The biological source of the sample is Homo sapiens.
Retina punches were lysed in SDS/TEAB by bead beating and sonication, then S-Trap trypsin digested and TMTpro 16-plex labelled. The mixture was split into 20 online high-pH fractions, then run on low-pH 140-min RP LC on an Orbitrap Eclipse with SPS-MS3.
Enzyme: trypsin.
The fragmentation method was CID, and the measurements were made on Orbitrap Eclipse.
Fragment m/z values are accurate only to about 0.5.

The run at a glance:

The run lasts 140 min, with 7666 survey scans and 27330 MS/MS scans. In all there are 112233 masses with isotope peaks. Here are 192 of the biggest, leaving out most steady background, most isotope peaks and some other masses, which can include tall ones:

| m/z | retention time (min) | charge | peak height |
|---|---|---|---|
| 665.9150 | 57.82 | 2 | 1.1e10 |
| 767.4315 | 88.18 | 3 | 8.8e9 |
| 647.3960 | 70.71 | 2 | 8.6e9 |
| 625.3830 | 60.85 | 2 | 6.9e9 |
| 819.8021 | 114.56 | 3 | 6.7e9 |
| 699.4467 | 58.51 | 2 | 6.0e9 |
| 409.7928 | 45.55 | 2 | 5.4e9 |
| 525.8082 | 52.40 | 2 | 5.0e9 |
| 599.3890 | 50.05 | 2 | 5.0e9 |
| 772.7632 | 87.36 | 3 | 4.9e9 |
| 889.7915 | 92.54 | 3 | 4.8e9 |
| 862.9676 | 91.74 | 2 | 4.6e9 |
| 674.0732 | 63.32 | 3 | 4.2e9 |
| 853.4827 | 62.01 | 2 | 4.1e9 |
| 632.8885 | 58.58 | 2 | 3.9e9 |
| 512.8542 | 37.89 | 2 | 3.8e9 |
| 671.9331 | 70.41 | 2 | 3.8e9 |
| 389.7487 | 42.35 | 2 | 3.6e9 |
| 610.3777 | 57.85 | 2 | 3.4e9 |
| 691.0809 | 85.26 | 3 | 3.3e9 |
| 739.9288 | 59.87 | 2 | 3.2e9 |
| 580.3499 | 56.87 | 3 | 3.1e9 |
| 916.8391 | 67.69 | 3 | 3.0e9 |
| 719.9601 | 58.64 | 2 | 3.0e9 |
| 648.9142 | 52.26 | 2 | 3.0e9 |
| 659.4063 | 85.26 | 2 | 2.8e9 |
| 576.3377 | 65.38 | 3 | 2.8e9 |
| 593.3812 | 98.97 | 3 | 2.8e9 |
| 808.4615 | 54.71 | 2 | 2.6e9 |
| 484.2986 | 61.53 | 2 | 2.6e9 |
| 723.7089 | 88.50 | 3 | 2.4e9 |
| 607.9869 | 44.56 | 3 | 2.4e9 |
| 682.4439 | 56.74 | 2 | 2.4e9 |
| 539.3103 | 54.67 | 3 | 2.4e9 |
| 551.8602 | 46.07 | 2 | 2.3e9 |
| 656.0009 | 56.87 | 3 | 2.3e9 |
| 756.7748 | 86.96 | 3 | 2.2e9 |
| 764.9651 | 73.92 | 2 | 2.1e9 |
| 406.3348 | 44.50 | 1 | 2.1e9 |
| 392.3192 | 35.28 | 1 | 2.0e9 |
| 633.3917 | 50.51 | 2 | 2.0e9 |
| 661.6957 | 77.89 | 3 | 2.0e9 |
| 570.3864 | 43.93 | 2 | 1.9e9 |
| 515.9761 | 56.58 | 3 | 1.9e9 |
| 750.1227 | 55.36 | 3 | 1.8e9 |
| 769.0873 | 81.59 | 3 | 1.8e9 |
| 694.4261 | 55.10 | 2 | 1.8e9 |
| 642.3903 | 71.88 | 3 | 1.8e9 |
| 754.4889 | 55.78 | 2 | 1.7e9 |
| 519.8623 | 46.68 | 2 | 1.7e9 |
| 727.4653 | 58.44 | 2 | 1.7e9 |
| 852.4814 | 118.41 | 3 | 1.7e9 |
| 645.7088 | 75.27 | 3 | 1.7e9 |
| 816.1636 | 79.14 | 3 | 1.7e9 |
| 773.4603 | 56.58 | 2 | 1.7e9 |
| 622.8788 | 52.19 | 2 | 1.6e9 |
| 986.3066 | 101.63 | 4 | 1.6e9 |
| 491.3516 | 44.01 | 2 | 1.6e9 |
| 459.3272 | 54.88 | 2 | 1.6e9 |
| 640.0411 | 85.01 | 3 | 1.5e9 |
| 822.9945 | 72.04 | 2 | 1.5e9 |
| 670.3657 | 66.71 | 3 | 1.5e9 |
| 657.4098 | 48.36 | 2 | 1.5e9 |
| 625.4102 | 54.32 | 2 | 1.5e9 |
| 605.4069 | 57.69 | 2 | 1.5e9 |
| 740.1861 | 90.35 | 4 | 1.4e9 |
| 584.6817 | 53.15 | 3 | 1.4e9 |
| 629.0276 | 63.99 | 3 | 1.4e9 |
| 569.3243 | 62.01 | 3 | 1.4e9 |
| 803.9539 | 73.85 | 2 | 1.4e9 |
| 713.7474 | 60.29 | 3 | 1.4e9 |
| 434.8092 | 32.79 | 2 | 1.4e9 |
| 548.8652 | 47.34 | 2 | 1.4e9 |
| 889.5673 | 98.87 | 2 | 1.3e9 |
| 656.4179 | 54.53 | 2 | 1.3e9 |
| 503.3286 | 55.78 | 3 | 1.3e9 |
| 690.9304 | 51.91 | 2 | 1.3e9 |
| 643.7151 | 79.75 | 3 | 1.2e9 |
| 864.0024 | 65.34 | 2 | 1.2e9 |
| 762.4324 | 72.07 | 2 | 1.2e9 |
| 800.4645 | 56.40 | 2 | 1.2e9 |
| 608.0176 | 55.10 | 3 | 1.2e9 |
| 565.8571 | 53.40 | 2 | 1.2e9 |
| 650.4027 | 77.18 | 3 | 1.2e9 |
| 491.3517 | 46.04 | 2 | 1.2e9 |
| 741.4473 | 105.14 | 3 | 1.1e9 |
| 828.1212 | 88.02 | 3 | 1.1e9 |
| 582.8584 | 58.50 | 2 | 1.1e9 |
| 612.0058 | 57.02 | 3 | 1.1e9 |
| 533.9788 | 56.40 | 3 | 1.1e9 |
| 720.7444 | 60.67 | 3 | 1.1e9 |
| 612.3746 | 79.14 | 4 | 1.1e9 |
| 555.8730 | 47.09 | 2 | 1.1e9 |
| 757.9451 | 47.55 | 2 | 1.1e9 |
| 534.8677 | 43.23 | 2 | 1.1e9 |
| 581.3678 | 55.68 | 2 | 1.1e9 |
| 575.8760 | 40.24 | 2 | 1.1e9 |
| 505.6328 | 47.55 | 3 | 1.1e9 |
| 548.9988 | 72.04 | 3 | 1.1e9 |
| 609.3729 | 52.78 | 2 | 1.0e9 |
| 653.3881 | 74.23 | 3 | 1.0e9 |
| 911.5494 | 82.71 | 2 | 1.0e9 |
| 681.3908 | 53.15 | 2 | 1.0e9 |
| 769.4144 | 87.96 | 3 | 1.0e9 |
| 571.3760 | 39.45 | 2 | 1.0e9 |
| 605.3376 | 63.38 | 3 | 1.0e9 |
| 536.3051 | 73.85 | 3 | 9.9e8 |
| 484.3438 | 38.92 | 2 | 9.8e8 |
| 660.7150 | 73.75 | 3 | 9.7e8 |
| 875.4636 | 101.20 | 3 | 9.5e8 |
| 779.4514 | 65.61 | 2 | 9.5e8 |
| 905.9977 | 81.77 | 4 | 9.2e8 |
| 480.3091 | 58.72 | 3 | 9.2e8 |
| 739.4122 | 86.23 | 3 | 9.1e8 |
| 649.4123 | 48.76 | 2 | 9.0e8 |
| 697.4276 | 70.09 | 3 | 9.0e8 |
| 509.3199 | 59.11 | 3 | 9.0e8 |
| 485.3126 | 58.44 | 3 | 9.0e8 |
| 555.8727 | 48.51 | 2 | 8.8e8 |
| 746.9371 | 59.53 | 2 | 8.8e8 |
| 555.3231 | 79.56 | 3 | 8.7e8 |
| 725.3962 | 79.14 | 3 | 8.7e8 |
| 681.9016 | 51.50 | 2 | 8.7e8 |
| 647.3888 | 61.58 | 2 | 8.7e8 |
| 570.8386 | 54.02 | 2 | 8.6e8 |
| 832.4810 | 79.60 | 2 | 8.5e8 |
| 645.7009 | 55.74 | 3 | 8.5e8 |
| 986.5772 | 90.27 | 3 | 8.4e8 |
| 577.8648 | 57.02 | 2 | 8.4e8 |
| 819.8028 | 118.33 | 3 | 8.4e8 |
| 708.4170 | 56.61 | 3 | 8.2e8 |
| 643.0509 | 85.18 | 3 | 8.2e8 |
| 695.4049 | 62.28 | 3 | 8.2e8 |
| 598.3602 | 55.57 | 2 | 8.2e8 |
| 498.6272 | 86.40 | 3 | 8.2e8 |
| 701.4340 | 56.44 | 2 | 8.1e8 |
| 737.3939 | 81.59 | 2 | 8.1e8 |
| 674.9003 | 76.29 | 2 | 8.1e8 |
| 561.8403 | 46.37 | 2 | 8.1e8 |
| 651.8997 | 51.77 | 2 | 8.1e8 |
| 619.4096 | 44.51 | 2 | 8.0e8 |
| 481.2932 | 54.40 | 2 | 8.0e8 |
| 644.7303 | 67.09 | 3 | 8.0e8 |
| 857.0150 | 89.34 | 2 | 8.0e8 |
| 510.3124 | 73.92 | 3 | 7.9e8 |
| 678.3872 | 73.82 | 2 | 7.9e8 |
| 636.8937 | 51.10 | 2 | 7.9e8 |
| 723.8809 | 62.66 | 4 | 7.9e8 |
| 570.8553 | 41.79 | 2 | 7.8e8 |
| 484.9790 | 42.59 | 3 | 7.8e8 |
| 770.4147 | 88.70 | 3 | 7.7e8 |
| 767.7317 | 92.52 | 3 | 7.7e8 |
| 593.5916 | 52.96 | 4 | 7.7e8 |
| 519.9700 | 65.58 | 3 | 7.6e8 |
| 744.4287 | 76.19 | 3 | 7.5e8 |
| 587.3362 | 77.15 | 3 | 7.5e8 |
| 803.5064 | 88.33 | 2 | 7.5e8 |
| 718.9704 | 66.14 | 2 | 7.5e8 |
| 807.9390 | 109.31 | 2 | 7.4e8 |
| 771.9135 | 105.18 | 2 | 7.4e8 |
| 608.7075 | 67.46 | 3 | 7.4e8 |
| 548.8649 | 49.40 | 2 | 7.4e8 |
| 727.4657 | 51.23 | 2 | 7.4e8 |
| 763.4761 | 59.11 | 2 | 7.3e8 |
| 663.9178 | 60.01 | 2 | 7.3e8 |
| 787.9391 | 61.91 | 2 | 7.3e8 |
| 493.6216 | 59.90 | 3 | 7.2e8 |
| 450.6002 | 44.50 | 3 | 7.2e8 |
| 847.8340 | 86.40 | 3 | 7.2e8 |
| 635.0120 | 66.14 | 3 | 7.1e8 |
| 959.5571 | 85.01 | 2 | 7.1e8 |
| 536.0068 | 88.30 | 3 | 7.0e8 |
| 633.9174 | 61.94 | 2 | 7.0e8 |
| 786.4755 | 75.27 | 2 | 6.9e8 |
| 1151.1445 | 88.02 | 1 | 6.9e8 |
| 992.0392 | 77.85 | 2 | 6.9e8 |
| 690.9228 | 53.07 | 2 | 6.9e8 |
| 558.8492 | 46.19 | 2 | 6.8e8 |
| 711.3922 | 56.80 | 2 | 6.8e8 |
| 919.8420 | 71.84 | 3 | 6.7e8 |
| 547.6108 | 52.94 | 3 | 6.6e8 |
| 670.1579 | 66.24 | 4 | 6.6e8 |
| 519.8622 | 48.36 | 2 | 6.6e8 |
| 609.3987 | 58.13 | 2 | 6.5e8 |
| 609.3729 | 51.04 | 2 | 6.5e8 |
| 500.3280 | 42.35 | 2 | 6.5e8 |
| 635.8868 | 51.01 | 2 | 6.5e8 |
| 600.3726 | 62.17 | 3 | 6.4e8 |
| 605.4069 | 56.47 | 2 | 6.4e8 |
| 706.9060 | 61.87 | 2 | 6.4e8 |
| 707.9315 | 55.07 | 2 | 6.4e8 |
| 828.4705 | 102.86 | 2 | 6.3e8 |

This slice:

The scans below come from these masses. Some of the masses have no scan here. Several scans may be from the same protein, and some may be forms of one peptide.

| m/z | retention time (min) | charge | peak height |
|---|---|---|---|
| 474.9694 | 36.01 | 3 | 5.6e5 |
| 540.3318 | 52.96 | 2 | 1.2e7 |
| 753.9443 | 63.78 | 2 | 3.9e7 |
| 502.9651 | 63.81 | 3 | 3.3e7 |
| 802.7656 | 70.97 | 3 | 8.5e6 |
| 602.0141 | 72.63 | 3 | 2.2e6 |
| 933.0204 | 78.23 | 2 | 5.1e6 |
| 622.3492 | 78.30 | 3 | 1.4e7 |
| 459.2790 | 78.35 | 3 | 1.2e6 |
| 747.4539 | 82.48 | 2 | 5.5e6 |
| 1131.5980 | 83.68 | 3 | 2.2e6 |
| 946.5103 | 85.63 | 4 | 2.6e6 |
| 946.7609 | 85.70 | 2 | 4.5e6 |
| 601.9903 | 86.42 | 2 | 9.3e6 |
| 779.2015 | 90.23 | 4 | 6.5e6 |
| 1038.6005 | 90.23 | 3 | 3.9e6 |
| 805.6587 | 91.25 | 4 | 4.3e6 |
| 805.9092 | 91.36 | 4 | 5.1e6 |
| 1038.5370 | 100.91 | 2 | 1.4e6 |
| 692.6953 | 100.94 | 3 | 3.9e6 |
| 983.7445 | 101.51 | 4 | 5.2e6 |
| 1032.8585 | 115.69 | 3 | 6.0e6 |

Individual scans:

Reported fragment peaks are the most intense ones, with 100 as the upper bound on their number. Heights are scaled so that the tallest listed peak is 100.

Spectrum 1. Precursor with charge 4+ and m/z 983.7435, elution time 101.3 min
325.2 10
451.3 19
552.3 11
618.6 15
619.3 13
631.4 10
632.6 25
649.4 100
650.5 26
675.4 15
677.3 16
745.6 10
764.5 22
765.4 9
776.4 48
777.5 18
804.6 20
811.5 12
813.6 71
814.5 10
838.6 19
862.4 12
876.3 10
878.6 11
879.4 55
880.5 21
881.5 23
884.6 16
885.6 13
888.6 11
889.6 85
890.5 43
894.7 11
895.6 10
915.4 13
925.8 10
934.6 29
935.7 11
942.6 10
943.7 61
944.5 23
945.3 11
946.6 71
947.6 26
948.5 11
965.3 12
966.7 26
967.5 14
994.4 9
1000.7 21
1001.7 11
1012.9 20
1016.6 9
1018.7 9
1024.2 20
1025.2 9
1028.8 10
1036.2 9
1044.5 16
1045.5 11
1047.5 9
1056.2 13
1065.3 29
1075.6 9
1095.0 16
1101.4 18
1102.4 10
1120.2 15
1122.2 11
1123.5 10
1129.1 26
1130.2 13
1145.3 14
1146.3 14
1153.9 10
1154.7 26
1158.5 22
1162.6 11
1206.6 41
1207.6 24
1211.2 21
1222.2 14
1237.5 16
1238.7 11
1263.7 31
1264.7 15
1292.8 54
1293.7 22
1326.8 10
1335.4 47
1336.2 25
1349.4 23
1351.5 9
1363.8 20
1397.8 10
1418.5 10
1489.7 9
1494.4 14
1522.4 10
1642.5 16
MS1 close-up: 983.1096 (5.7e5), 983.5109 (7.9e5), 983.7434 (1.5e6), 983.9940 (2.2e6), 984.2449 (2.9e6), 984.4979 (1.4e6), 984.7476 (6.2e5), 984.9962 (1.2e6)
Peptide call: [TMTpro]-LC[Carbamidomethyl]VVLGPYGPEWQENPYPFQC[Carbamidomethyl]TIDDPTK[TMTpro]
Confidence: secure, 99%
From: Sorting nexin-18 (SNX18, Q96RF0)
Peaks accounted for: 451.3 y1; 552.3 y2; 649.4 y3; 325.2 y3(2+); 764.5 y4; 879.4 y5; 813.6 y11(2+); 943.7 y13(2+); 1000.7 y14(2+); 1065.3 y15(2+); 1129.1 y16(2+); 1222.2 y17(2+); 1335.4 y19(2+); 1363.8 y20(2+); 1522.4 y23(2+); 677.3 b3; 776.4 b4; 889.6 b5; 946.6 b6; 1206.6 b8; 1263.7 b9; 1489.7 b11; 1024.2 b15(2+); 1642.5 b25(2+); 631.4 y3-H2O; 1075.6 y7-H2O; 650.5 y3+i; 765.4 y4+i; 777.5 b4+i; 880.5 y5+i; 890.5 b5+i; 947.6 b6+i; 1207.6 b8+i; 1264.7 b9+i

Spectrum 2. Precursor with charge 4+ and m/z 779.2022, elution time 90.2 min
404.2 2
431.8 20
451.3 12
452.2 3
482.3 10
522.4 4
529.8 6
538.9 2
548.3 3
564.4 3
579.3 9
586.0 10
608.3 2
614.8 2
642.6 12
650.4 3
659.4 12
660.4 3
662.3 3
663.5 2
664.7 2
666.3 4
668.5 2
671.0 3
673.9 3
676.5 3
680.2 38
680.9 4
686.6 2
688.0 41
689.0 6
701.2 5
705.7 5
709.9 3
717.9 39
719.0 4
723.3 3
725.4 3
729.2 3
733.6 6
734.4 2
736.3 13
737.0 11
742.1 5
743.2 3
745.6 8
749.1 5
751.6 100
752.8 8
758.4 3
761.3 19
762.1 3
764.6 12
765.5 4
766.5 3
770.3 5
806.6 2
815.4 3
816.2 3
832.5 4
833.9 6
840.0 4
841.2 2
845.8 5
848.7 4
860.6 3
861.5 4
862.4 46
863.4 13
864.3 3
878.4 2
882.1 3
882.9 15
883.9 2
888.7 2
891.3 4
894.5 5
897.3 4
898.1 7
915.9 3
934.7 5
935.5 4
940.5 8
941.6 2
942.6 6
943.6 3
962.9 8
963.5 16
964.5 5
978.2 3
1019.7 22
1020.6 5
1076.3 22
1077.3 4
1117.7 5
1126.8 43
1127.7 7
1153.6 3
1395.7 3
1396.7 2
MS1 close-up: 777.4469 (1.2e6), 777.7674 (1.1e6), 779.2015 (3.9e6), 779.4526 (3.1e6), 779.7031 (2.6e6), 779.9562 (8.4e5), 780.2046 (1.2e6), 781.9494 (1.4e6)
Peptide call: [TMTpro]-ERPISLGIFPLPAGDGLLTPDAQK[TMTpro]
Confidence: secure, 99%
From: C-Jun-amino-terminal kinase-interacting protein 4 (SPAG9, O60271)
Peaks accounted for: 451.3 y1; 579.3 y2; 650.4 y3; 862.4 y5; 431.8 y5(2+); 963.5 y6; 482.3 y6(2+); 586.0 b8(2+); 764.6 b11(2+); 1019.7 b17(2+); 1076.3 b18(2+); 1126.8 b19(2+); 736.3 y12-H2O(2+); 659.4 b9(2+) or a3; 452.2 y1+i; 863.4 y5+i; 964.5 y6+i

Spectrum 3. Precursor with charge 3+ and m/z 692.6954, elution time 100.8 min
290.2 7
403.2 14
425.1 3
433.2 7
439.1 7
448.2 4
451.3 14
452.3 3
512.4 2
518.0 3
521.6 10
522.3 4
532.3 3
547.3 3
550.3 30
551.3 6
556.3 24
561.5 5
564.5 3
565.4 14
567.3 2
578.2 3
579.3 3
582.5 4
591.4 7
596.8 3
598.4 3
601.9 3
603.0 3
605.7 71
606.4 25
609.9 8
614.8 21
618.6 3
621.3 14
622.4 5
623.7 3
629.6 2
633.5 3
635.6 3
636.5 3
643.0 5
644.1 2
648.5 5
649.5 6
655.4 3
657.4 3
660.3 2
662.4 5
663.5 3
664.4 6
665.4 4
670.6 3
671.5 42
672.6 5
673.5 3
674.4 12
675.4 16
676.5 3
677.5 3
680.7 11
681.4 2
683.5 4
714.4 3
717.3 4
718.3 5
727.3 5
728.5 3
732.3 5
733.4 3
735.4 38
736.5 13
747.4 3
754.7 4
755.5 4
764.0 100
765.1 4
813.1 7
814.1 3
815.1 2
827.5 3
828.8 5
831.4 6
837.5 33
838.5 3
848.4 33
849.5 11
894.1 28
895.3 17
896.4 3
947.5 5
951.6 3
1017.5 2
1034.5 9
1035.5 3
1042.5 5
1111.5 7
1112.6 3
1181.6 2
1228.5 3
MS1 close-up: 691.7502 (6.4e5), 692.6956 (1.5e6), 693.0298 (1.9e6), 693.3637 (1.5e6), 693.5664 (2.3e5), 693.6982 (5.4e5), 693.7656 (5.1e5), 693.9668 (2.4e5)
Peptide call: [TMTpro]-QPDSYFSVLNAFIDR
Confidence: secure, 99%
From: Cysteine protease ATG4B (ATG4B, Q9Y4P1)
Peaks accounted for: 290.2 y2; 403.2 y3; 550.3 y4; 621.3 y5; 735.4 y6; 848.4 y7; 947.5 y8; 1034.5 y9; 1181.6 y10; 433.2 b1; 732.3 b4; 1042.5 b6; 565.4 b7(2+); 1228.5 b8; 614.8 b8(2+); 671.5 b9(2+); 764.0 b11(2+); 837.5 b12(2+); 894.1 b13(2+); 532.3 y4-H2O; 717.3 y6-H2O; 556.3 b7-H2O(2+); 605.7 b8-H2O(2+); 551.3 y4+i; 622.4 y5+i; 733.4 b4+i; 736.5 y6+i; 849.5 y7+i; 1035.5 y9+i

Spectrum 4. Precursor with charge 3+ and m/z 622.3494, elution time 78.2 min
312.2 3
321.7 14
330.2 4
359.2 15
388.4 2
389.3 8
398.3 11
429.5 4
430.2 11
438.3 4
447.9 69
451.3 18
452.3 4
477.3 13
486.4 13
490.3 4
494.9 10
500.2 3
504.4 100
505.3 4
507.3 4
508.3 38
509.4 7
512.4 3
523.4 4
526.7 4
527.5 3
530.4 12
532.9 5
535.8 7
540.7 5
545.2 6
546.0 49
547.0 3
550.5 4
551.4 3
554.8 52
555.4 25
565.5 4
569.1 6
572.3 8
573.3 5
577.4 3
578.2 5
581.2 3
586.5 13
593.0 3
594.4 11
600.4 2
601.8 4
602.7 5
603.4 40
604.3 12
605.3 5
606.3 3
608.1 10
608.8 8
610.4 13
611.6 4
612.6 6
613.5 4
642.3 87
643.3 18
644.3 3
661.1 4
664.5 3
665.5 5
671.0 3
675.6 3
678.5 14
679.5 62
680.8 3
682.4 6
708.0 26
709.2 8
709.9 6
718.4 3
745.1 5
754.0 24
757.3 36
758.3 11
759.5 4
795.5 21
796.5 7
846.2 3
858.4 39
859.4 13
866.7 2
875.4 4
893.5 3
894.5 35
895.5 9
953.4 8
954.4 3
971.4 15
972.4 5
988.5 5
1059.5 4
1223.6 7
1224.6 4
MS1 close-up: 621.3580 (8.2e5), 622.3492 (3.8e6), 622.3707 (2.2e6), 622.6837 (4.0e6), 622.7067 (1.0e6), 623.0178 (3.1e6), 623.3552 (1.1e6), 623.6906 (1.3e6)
Peptide call: [TMTpro]-LYTLVLTDPDAPSR
Confidence: secure, 99%
From: Phosphatidylethanolamine-binding protein 1 (PEBP1, P30086)
Peaks accounted for: 359.2 y3; 430.2 y4; 545.2 y5; 642.3 y6; 321.7 y6(2+); 757.3 y7; 858.4 y8; 971.4 y9; 486.4 y9(2+); 535.8 y10(2+); 682.4 b3; 795.5 b4; 398.3 b4(2+); 894.5 b5; 447.9 b5(2+); 504.4 b6(2+); 554.8 b7(2+); 1223.6 b8; 718.4 b10(2+); 754.0 b11(2+); 477.3 y9-H2O(2+); 546.0 b7-H2O(2+); 603.4 b8-H2O(2+); 643.3 y6+i; 758.3 y7+i; 796.5 b4+i; 859.4 y8+i; 895.5 b5+i; 972.4 y9+i; 1224.6 b8+i

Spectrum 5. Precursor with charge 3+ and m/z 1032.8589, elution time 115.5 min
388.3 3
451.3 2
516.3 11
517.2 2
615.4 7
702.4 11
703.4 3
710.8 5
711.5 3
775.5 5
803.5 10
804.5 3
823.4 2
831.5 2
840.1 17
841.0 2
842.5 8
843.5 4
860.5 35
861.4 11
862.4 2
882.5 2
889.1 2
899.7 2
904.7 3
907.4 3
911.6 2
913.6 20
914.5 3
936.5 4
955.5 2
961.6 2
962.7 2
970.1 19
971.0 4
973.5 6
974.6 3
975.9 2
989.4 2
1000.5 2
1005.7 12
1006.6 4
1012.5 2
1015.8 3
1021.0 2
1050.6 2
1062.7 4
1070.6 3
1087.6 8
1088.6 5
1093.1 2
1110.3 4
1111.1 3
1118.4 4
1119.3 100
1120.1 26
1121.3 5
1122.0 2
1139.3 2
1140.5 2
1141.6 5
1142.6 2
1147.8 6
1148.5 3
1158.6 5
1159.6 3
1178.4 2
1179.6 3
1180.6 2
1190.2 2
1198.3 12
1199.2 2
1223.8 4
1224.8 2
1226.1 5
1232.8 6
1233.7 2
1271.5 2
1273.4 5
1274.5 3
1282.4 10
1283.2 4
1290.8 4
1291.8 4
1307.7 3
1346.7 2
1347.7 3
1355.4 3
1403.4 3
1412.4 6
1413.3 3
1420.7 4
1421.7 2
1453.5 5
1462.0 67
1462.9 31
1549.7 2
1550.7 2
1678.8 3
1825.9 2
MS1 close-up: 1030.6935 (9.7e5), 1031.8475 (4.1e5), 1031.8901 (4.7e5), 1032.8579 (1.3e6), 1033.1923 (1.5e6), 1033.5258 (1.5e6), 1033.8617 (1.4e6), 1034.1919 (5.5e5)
Peptide call: [TMTpro]-MGSENLNEQLEEFLANIGTSVQNVR
Confidence: secure, 99%
From: DCC-interacting protein 13-alpha (APPL1, Q9UKG1)
Peaks accounted for: 388.3 y3; 516.3 y4; 615.4 y5; 702.4 y6; 803.5 y7; 860.5 y8; 973.5 y9; 1087.6 y10; 1158.6 y11; 823.4 b5; 936.5 b6; 1050.6 b7; 1179.6 b8; 1307.7 b9; 1420.7 b10; 1549.7 b11; 1678.8 b12; 840.1 b12(2+); 1825.9 b13; 913.6 b13(2+); 970.1 b14(2+); 1005.7 b15(2+); 1119.3 b17(2+); 1198.3 b19(2+); 1462.0 b24(2+); 842.5 y8-H2O; 1070.6 y10-NH3; 1141.6 y11-NH3; 1282.4 b21-H2O(2+); 517.2 y4+i; 703.4 y6+i; 804.5 y7+i; 861.4 y8+i; 974.6 y9+i; 1088.6 y10+i; 1142.6 y11-NH3+i; 1159.6 y11+i; 1180.6 b8+i; 1421.7 b10+i; 1550.7 b11+i

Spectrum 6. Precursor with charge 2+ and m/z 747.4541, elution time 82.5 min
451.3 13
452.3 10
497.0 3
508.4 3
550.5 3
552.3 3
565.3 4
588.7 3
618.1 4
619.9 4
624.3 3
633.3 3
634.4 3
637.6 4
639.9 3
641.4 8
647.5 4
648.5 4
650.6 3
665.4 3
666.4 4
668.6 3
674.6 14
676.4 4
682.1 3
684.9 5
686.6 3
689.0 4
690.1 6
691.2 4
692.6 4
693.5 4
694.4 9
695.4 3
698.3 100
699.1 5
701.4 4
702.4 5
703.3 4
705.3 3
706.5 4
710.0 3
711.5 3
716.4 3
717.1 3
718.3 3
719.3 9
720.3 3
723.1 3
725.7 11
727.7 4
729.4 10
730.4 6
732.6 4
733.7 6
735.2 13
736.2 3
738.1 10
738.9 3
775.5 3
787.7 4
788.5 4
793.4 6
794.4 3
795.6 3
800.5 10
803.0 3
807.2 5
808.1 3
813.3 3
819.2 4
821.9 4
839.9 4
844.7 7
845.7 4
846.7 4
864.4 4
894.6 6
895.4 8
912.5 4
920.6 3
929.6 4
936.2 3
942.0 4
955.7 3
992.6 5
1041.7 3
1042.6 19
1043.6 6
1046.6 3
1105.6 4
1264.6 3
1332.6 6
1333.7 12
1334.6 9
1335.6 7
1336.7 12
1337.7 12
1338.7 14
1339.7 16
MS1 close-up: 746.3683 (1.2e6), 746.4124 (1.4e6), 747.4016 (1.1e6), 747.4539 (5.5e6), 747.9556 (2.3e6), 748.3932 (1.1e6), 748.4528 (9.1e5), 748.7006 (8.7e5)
Peptide call: [TMTpro]-FLEVAQITLR
Confidence: probable, 90%
From: Prospero homeobox protein 1 (PROX1, Q92786)
Peaks accounted for: 701.4 y6; 800.5 y7; 929.6 y8; 1042.6 y9; 565.3 b2; 694.4 b3; 793.4 b4; 864.4 b5; 992.6 b6; 1105.6 b7; 676.4 b3-H2O; 775.5 b4-H2O; 666.4 a3; 695.4 b3+i; 794.4 b4+i; 1043.6 y9+i

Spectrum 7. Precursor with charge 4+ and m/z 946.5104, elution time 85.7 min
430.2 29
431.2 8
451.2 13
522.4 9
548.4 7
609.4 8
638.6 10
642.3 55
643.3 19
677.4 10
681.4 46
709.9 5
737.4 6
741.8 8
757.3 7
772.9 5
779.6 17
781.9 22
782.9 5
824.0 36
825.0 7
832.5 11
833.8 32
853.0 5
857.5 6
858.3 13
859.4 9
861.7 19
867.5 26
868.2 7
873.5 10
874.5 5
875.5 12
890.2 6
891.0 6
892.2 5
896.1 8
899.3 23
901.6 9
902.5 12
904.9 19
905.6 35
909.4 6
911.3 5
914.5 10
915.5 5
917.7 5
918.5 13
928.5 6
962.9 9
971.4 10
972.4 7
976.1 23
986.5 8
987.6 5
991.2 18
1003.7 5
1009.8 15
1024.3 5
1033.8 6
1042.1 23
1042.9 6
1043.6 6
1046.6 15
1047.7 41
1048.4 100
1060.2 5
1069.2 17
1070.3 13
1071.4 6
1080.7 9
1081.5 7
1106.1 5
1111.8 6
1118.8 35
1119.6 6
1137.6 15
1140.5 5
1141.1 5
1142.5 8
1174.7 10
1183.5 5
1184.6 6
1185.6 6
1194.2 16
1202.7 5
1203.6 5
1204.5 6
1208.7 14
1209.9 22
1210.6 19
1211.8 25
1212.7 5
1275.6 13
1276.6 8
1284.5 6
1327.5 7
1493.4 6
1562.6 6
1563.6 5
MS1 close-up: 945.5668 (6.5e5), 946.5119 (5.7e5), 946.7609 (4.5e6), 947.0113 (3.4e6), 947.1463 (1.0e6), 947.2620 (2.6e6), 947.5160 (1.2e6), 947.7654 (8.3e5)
Compared with scan 4, this peptide measures about 1917.99 Da heavier. Recurring here: scan 4's y4, y6, y7, y8 and y9.
Peptide call: [TMTpro]-NRPTSISWDGLDSGK[TMTpro]LYTLVLTDPDAPSR
Confidence: secure, 99%
From: Phosphatidylethanolamine-binding protein 1 (PEBP1, P30086)
Peaks accounted for: 430.2 y4; 642.3 y6; 757.3 y7; 858.3 y8; 971.4 y9; 1069.2 y17(2+); 1211.8 y20(2+); 681.4 b9(2+); 824.0 b12(2+); 896.1 b14(2+); 779.6 b16(3+); 833.8 b17(3+); 905.6 b19(3+); 976.1 b21(3+); 1009.8 b22(3+); 1118.8 b25(3+); 1043.6 b7-NH3; 832.5 a5; 867.5 b13(2+) or b18(3+); 431.2 y4+i; 643.3 y6+i; 972.4 y9+i

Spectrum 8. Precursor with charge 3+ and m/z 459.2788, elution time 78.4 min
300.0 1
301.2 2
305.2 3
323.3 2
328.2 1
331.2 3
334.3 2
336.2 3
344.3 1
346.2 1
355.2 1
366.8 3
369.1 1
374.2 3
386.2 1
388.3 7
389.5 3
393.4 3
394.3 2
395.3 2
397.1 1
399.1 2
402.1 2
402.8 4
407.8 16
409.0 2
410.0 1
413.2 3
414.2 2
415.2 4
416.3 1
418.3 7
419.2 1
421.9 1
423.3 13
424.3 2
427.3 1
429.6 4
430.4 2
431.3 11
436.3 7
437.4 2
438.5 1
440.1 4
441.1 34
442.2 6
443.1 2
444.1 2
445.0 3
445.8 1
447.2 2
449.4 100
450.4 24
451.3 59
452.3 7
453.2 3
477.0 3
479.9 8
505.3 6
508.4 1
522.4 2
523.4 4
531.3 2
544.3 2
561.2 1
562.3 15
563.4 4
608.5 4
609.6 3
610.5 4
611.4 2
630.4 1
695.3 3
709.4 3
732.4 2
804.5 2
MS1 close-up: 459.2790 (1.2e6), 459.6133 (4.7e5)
Peptide call: [TMTpro]-GDLAALLSGVR
Confidence: probable, 90%
From: Tyrosine 3-monooxygenase (TH, P07101)
Peaks accounted for: 331.2 y3; 418.3 y4; 531.3 y5; 423.3 b6(2+); 479.9 b7(2+); 334.3 a1; 449.4 a2; 562.3 a3; 419.2 y4+i

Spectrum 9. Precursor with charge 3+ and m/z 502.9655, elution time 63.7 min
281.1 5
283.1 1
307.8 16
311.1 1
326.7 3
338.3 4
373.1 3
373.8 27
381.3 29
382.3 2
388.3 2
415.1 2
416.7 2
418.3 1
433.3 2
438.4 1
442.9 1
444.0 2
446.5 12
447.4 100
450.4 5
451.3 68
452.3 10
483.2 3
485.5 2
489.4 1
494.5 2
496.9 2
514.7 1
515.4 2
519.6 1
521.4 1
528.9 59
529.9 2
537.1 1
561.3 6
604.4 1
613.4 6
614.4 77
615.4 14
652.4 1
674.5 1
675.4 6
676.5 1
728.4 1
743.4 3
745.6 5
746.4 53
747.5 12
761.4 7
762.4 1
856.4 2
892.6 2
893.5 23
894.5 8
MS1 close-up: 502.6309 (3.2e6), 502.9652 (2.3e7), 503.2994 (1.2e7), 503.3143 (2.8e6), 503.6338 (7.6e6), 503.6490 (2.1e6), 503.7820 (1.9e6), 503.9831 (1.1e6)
Peptide call: [TMTpro]-ALDAAFYK[TMTpro]
Confidence: secure, 99%
From: RNA-binding protein RO60 (RO60, P10155)
Peaks accounted for: 451.3 y1; 614.4 y2; 307.8 y2(2+); 761.4 y3; 381.3 y3(2+); 416.7 y4(2+); 675.4 b4; 338.3 b4(2+); 746.4 b5; 373.8 b5(2+); 893.5 b6; 447.4 b6(2+); 528.9 b7(2+); 433.3 y1-H2O; 743.4 y3-H2O; 615.4 y2+i; 676.5 b4+i; 747.5 b5+i; 762.4 y3+i; 894.5 b6+i

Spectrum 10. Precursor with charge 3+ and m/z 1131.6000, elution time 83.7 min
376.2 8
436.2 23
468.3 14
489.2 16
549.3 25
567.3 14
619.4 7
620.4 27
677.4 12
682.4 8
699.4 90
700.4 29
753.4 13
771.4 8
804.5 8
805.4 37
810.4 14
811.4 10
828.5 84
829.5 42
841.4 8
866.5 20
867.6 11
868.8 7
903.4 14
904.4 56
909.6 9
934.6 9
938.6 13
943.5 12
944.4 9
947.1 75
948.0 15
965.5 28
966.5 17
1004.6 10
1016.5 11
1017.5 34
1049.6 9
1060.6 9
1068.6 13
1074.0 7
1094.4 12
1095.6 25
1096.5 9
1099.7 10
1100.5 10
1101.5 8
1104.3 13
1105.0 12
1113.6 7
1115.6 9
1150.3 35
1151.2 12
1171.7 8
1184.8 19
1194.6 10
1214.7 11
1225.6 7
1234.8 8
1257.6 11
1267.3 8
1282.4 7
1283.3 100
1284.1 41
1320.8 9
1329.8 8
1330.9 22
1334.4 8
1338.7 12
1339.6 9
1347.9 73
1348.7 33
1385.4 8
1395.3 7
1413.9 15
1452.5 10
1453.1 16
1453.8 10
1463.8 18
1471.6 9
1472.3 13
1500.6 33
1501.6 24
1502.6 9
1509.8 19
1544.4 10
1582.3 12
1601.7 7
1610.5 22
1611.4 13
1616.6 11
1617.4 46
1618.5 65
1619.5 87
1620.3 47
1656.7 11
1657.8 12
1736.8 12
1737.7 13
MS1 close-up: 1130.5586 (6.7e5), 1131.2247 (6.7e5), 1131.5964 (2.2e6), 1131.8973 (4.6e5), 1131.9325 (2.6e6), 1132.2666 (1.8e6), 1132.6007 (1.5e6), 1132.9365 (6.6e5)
Peptide call: [TMTpro]-YVWLVYEQDRPLK[TMTpro]C[Trioxidation]DEPILSNR
Confidence: probable, 90%
From: Phosphatidylethanolamine-binding protein 1 (PEBP1, P30086)
Peaks accounted for: 376.2 y3; 489.2 y4; 699.4 y6; 828.5 y7; 943.5 y8; 1094.4 y9; 1736.8 y12; 947.1 y13(2+); 1004.6 y14(2+); 1068.6 y15(2+); 1214.7 y17(2+); 1320.8 y19(2+); 1413.9 y20(2+); 468.3 b1; 567.3 b2; 753.4 b3; 866.5 b4; 965.5 b5; 1257.6 b7; 1500.6 b9; 1656.7 b10; 1150.3 b13(2+); 1225.6 b14(2+); 1283.3 b15(2+); 1347.9 b16(2+); 1453.1 b18(2+); 682.4 y6-NH3; 549.3 b2-H2O; 1338.7 b16-H2O(2+); 810.4 y7-H2O or y17(3+); 1509.8 y10-NH3 or b19(2+); 700.4 y6+i; 829.5 y7+i; 867.6 b4+i; 966.5 b5+i; 1501.6 b9+i; 1657.8 b10+i; 1737.7 y12+i

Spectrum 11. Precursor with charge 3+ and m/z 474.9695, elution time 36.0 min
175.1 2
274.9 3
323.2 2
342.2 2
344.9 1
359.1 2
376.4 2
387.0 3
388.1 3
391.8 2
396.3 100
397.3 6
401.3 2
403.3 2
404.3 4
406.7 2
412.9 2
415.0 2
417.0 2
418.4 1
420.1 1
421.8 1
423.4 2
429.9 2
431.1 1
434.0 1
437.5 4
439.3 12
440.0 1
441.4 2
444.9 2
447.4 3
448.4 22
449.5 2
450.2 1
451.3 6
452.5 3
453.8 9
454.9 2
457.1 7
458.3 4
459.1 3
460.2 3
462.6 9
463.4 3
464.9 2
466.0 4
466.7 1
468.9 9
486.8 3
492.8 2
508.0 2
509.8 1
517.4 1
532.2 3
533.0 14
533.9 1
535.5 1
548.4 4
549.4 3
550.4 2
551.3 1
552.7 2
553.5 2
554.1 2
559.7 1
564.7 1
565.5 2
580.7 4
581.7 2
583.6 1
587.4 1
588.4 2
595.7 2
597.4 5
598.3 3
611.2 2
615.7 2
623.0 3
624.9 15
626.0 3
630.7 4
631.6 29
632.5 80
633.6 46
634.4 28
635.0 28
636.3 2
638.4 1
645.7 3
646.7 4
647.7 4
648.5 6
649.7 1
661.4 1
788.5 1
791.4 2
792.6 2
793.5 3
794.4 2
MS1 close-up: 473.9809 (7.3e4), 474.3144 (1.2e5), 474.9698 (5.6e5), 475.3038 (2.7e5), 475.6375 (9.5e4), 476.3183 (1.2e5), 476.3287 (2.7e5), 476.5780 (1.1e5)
Peptide call: [TMTpro]-VLDK[TMTpro]PSR
Confidence: probable, 95%
From: Periphilin-1 (PPHLN1, Q8NEY8)
Peaks accounted for: 396.3 y4(2+); 453.8 y5(2+); 404.3 b1; 632.5 b3; 533.0 b4(2+); 624.9 b6(2+)

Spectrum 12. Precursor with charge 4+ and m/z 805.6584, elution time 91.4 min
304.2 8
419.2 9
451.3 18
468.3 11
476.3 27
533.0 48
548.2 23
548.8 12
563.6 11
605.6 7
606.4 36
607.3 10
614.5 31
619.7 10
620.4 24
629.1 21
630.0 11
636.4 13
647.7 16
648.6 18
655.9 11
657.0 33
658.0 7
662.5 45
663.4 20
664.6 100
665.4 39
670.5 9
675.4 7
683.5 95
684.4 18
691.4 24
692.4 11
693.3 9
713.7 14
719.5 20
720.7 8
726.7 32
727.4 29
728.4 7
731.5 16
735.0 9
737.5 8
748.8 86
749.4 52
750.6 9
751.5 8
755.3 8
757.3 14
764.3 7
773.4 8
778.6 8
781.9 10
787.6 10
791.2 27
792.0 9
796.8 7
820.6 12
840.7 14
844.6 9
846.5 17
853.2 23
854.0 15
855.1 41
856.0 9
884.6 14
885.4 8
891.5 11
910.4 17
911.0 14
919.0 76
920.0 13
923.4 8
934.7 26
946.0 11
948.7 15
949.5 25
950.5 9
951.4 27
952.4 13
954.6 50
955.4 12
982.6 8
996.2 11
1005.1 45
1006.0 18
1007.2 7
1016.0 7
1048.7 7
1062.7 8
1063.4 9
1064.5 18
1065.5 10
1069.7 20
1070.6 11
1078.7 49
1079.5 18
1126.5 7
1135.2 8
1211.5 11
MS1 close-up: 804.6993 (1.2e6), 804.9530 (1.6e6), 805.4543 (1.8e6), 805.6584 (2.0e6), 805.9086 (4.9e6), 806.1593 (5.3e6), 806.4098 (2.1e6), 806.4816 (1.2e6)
Peptide call: [TMTpro]-LMAAMEIFTAQQQEDIK[TMTpro]DEDER
Confidence: secure, 99%
From: FAS-associated factor 1 (FAF1, Q9UNN5)
Peaks accounted for: 304.2 y2; 419.2 y3; 548.2 y4; 662.5 y8(2+); 855.1 y11(2+); 919.0 y12(2+); 954.6 y13(2+); 1005.1 y14(2+); 1078.7 y15(2+); 1135.2 y16(2+); 620.4 b3; 691.4 b4; 951.4 b6; 1064.5 b7; 533.0 b7(2+); 1211.5 b8; 657.0 b9(2+); 820.6 b12(2+); 884.6 b13(2+); 692.4 b4+i; 952.4 b6+i; 1065.5 b7+i

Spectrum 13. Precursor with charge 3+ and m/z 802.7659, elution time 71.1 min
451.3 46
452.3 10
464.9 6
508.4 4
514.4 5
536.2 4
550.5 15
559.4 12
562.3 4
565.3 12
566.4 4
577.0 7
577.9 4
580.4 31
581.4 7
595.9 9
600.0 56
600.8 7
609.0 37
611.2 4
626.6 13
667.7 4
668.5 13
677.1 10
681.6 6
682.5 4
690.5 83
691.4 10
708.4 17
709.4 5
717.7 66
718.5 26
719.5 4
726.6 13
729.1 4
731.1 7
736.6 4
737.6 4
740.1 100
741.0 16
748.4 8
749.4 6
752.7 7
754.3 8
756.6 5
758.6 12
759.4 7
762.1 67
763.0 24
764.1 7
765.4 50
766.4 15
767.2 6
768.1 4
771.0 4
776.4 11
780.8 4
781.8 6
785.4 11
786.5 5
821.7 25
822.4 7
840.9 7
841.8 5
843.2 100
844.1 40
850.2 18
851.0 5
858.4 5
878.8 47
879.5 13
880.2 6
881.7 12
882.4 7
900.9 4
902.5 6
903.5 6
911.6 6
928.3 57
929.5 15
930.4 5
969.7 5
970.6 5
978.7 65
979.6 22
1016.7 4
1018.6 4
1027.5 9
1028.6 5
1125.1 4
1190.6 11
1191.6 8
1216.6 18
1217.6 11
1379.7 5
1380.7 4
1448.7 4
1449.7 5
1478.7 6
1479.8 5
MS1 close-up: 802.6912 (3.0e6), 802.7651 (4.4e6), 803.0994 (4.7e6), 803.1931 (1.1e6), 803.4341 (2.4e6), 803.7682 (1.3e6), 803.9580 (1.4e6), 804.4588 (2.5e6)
Peptide call: [TMTpro]-SYYAINTVYVYGQEK[TMTpro]
Confidence: secure, 99%
From: Mitochondrial Rho GTPase 1 (RHOT1, Q8IXI2)
Peaks accounted for: 451.3 y1; 580.4 y2; 708.4 y3; 765.4 y4; 928.3 y5; 1027.5 y6; 1190.6 y7; 595.9 y7(2+); 902.5 b5; 559.4 b7(2+); 1216.6 b8; 609.0 b8(2+); 1379.7 b9; 690.5 b9(2+); 1478.7 b10; 740.1 b10(2+); 821.7 b11(2+); 850.2 b12(2+); 978.7 b14(2+); 562.3 y2-H2O; 748.4 y4-NH3; 550.5 b7-H2O(2+); 600.0 b8-H2O(2+); 452.3 y1+i; 581.4 y2+i; 709.4 y3+i; 766.4 y4+i; 929.5 y5+i; 1028.6 y6+i; 1191.6 y7+i; 1217.6 b8+i; 1380.7 b9+i; 1479.8 b10+i

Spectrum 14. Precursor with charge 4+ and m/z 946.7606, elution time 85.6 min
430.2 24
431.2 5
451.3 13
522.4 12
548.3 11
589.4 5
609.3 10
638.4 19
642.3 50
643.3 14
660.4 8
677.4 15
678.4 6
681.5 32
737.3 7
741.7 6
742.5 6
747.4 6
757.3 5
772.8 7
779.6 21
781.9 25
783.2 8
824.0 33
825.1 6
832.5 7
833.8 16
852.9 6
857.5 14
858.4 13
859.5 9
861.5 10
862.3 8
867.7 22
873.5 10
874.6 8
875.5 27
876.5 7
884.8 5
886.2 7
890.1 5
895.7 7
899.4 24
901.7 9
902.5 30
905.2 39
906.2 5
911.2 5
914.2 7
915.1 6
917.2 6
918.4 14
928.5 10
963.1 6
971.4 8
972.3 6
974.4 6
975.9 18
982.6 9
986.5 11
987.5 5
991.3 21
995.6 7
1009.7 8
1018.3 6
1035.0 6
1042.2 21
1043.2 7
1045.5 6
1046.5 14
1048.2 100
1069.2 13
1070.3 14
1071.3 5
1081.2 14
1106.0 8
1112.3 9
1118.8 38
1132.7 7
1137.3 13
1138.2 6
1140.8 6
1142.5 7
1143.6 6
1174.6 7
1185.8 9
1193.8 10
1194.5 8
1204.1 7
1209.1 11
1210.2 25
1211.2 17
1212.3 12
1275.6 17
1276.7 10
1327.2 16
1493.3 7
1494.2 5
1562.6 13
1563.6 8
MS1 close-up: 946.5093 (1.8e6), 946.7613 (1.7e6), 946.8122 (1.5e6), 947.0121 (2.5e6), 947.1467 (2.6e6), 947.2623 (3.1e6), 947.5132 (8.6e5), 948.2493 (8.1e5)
Peptide call: [TMTpro]-NRPTSISWDGLDSGK[TMTpro]LYTLVLTDPDAPSR isolated at M+1
Confidence: probable, 95%
From: Phosphatidylethanolamine-binding protein 1 (PEBP1, P30086)
Peaks accounted for: 430.2 y4; 642.3 y6; 757.3 y7; 971.4 y9; 1069.2 y17(2+); 681.5 b9(2+); 824.0 b12(2+); 1112.3 b15(2+); 779.6 b16(3+); 905.2 b19(3+); 1048.2 b23(3+); 1118.8 b25(3+); 1562.6 b23-H2O(2+); 867.7 b13(2+) or b18(3+); 1070.3 y10 or y27(3+); 431.2 y4+i; 643.3 y6+i; 972.3 y9+i

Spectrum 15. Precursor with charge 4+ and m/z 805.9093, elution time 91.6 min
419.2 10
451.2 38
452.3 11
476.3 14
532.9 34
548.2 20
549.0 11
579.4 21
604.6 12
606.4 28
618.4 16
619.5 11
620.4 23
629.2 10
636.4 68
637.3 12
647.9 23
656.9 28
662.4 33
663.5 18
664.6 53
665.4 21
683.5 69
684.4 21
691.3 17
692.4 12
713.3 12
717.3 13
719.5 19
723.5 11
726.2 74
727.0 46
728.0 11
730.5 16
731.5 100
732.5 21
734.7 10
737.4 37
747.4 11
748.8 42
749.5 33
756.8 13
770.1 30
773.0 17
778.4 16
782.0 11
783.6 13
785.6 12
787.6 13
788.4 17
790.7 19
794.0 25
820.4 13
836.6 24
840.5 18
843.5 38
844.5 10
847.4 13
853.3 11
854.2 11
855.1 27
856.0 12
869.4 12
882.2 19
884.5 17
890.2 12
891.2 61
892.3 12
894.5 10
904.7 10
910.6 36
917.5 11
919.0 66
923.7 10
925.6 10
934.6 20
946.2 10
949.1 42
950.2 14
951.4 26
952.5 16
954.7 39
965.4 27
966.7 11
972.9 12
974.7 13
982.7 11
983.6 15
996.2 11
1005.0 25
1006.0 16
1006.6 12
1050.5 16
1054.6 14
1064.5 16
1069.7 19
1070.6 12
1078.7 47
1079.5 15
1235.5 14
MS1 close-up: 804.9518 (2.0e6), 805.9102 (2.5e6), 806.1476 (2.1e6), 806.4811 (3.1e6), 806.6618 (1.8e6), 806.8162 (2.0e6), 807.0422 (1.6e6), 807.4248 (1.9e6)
Peptide call: [TMTpro]-LMAAMEIFTAQQQEDIK[TMTpro]DEDER isolated at M+1
Confidence: secure, 99%
From: FAS-associated factor 1 (FAF1, Q9UNN5)
Peaks accounted for: 419.2 y3; 548.2 y4; 662.4 y8(2+); 855.1 y11(2+); 919.0 y12(2+); 954.7 y13(2+); 1005.0 y14(2+); 1078.7 y15(2+); 891.2 y20(3+); 620.4 b3; 691.3 b4; 951.4 b6; 1064.5 b7; 820.4 b12(2+); 884.5 b13(2+); 949.1 b14(2+); 1006.6 b15(2+); 952.5 b6+i

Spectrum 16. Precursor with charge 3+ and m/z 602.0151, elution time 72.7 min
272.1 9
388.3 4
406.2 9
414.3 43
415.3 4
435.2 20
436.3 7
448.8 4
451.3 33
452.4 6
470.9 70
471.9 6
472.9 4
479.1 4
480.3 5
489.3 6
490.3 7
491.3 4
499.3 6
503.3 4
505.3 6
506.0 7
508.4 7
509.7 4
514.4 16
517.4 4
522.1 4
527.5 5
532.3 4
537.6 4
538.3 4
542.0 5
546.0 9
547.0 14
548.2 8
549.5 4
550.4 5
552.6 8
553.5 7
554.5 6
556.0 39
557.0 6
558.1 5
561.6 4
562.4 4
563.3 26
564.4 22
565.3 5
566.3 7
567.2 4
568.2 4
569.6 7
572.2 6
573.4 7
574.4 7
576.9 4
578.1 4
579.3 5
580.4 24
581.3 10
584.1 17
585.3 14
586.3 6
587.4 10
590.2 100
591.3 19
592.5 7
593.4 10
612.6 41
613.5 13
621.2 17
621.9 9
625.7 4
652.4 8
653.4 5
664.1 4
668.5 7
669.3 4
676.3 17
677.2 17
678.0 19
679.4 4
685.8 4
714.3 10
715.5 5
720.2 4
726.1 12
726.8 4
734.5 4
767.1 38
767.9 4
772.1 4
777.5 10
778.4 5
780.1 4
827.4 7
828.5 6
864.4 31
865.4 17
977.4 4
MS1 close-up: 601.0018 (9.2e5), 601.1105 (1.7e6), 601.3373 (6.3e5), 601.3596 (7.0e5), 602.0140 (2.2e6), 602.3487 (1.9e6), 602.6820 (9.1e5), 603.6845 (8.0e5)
Peptide call: [TMTpro]-TPPNLLSTLQYPR
Confidence: probable, 90%
From: Disabled homolog 2-interacting protein (DAB2IP, Q5VWQ8)
Peaks accounted for: 272.1 y2; 435.2 y3; 563.3 y4; 676.3 y5; 777.5 y6; 864.4 y7; 977.4 y8; 546.0 y9(2+); 406.2 b1; 503.3 b2; 714.3 b4; 827.4 b5; 414.3 b5(2+); 470.9 b6(2+); 514.4 b7(2+); 621.2 b9(2+); 767.1 b11(2+); 556.0 b8-H2O(2+); 612.6 b9-H2O(2+); 436.3 y3+i; 778.4 y6+i; 865.4 y7+i

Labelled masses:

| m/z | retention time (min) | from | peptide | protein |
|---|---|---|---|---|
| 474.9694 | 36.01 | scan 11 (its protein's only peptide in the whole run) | [TMTpro]-VLDK[TMTpro]PSR | PPHLN1 (rests on one peptide) |
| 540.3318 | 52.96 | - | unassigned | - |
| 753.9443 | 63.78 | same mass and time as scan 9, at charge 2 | [TMTpro]-ALDAAFYK[TMTpro] | RO60 |
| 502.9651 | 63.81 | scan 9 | [TMTpro]-ALDAAFYK[TMTpro] | RO60 |
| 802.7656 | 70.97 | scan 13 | [TMTpro]-SYYAINTVYVYGQEK[TMTpro] | RHOT1 |
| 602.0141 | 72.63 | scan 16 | [TMTpro]-TPPNLLSTLQYPR | DAB2IP |
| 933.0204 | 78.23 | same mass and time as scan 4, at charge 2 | [TMTpro]-LYTLVLTDPDAPSR | PEBP1 |
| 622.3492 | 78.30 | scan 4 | [TMTpro]-LYTLVLTDPDAPSR | PEBP1 |
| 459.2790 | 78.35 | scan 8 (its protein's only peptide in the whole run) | [TMTpro]-GDLAALLSGVR | TH (rests on one peptide) |
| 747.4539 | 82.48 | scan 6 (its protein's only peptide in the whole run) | [TMTpro]-FLEVAQITLR | PROX1 (rests on one peptide) |
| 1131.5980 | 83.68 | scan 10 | [TMTpro]-YVWLVYEQDRPLK[TMTpro]C[Trioxidation]DEPILSNR | PEBP1 |
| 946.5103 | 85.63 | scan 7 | [TMTpro]-NRPTSISWDGLDSGK[TMTpro]LYTLVLTDPDAPSR | PEBP1 |
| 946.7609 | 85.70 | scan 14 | [TMTpro]-NRPTSISWDGLDSGK[TMTpro]LYTLVLTDPDAPSR isolated at M+1 | PEBP1 |
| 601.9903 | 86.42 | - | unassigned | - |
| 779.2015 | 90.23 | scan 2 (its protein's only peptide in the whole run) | [TMTpro]-ERPISLGIFPLPAGDGLLTPDAQK[TMTpro] | SPAG9 (rests on one peptide) |
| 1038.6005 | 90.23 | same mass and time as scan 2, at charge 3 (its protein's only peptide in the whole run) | [TMTpro]-ERPISLGIFPLPAGDGLLTPDAQK[TMTpro] | SPAG9 (rests on one peptide) |
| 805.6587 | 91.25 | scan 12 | [TMTpro]-LMAAMEIFTAQQQEDIK[TMTpro]DEDER | FAF1 |
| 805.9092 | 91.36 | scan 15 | [TMTpro]-LMAAMEIFTAQQQEDIK[TMTpro]DEDER isolated at M+1 | FAF1 |
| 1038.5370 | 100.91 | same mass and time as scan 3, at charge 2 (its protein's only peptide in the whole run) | [TMTpro]-QPDSYFSVLNAFIDR | ATG4B (rests on one peptide) |
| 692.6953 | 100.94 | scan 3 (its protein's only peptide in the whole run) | [TMTpro]-QPDSYFSVLNAFIDR | ATG4B (rests on one peptide) |
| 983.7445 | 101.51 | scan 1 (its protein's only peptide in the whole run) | [TMTpro]-LC[Carbamidomethyl]VVLGPYGPEWQENPYPFQC[Carbamidomethyl]TIDDPTK[TMTpro] | SNX18 (rests on one peptide) |
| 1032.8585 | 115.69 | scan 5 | [TMTpro]-MGSENLNEQLEEFLANIGTSVQNVR | APPL1 |

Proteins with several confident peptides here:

- Scans 4, 7, 10 and 14: 3 peptides of Phosphatidylethanolamine-binding protein 1 (PEBP1, P30086). These scans cover residues 48-76 and 120-141 of its 187 residues.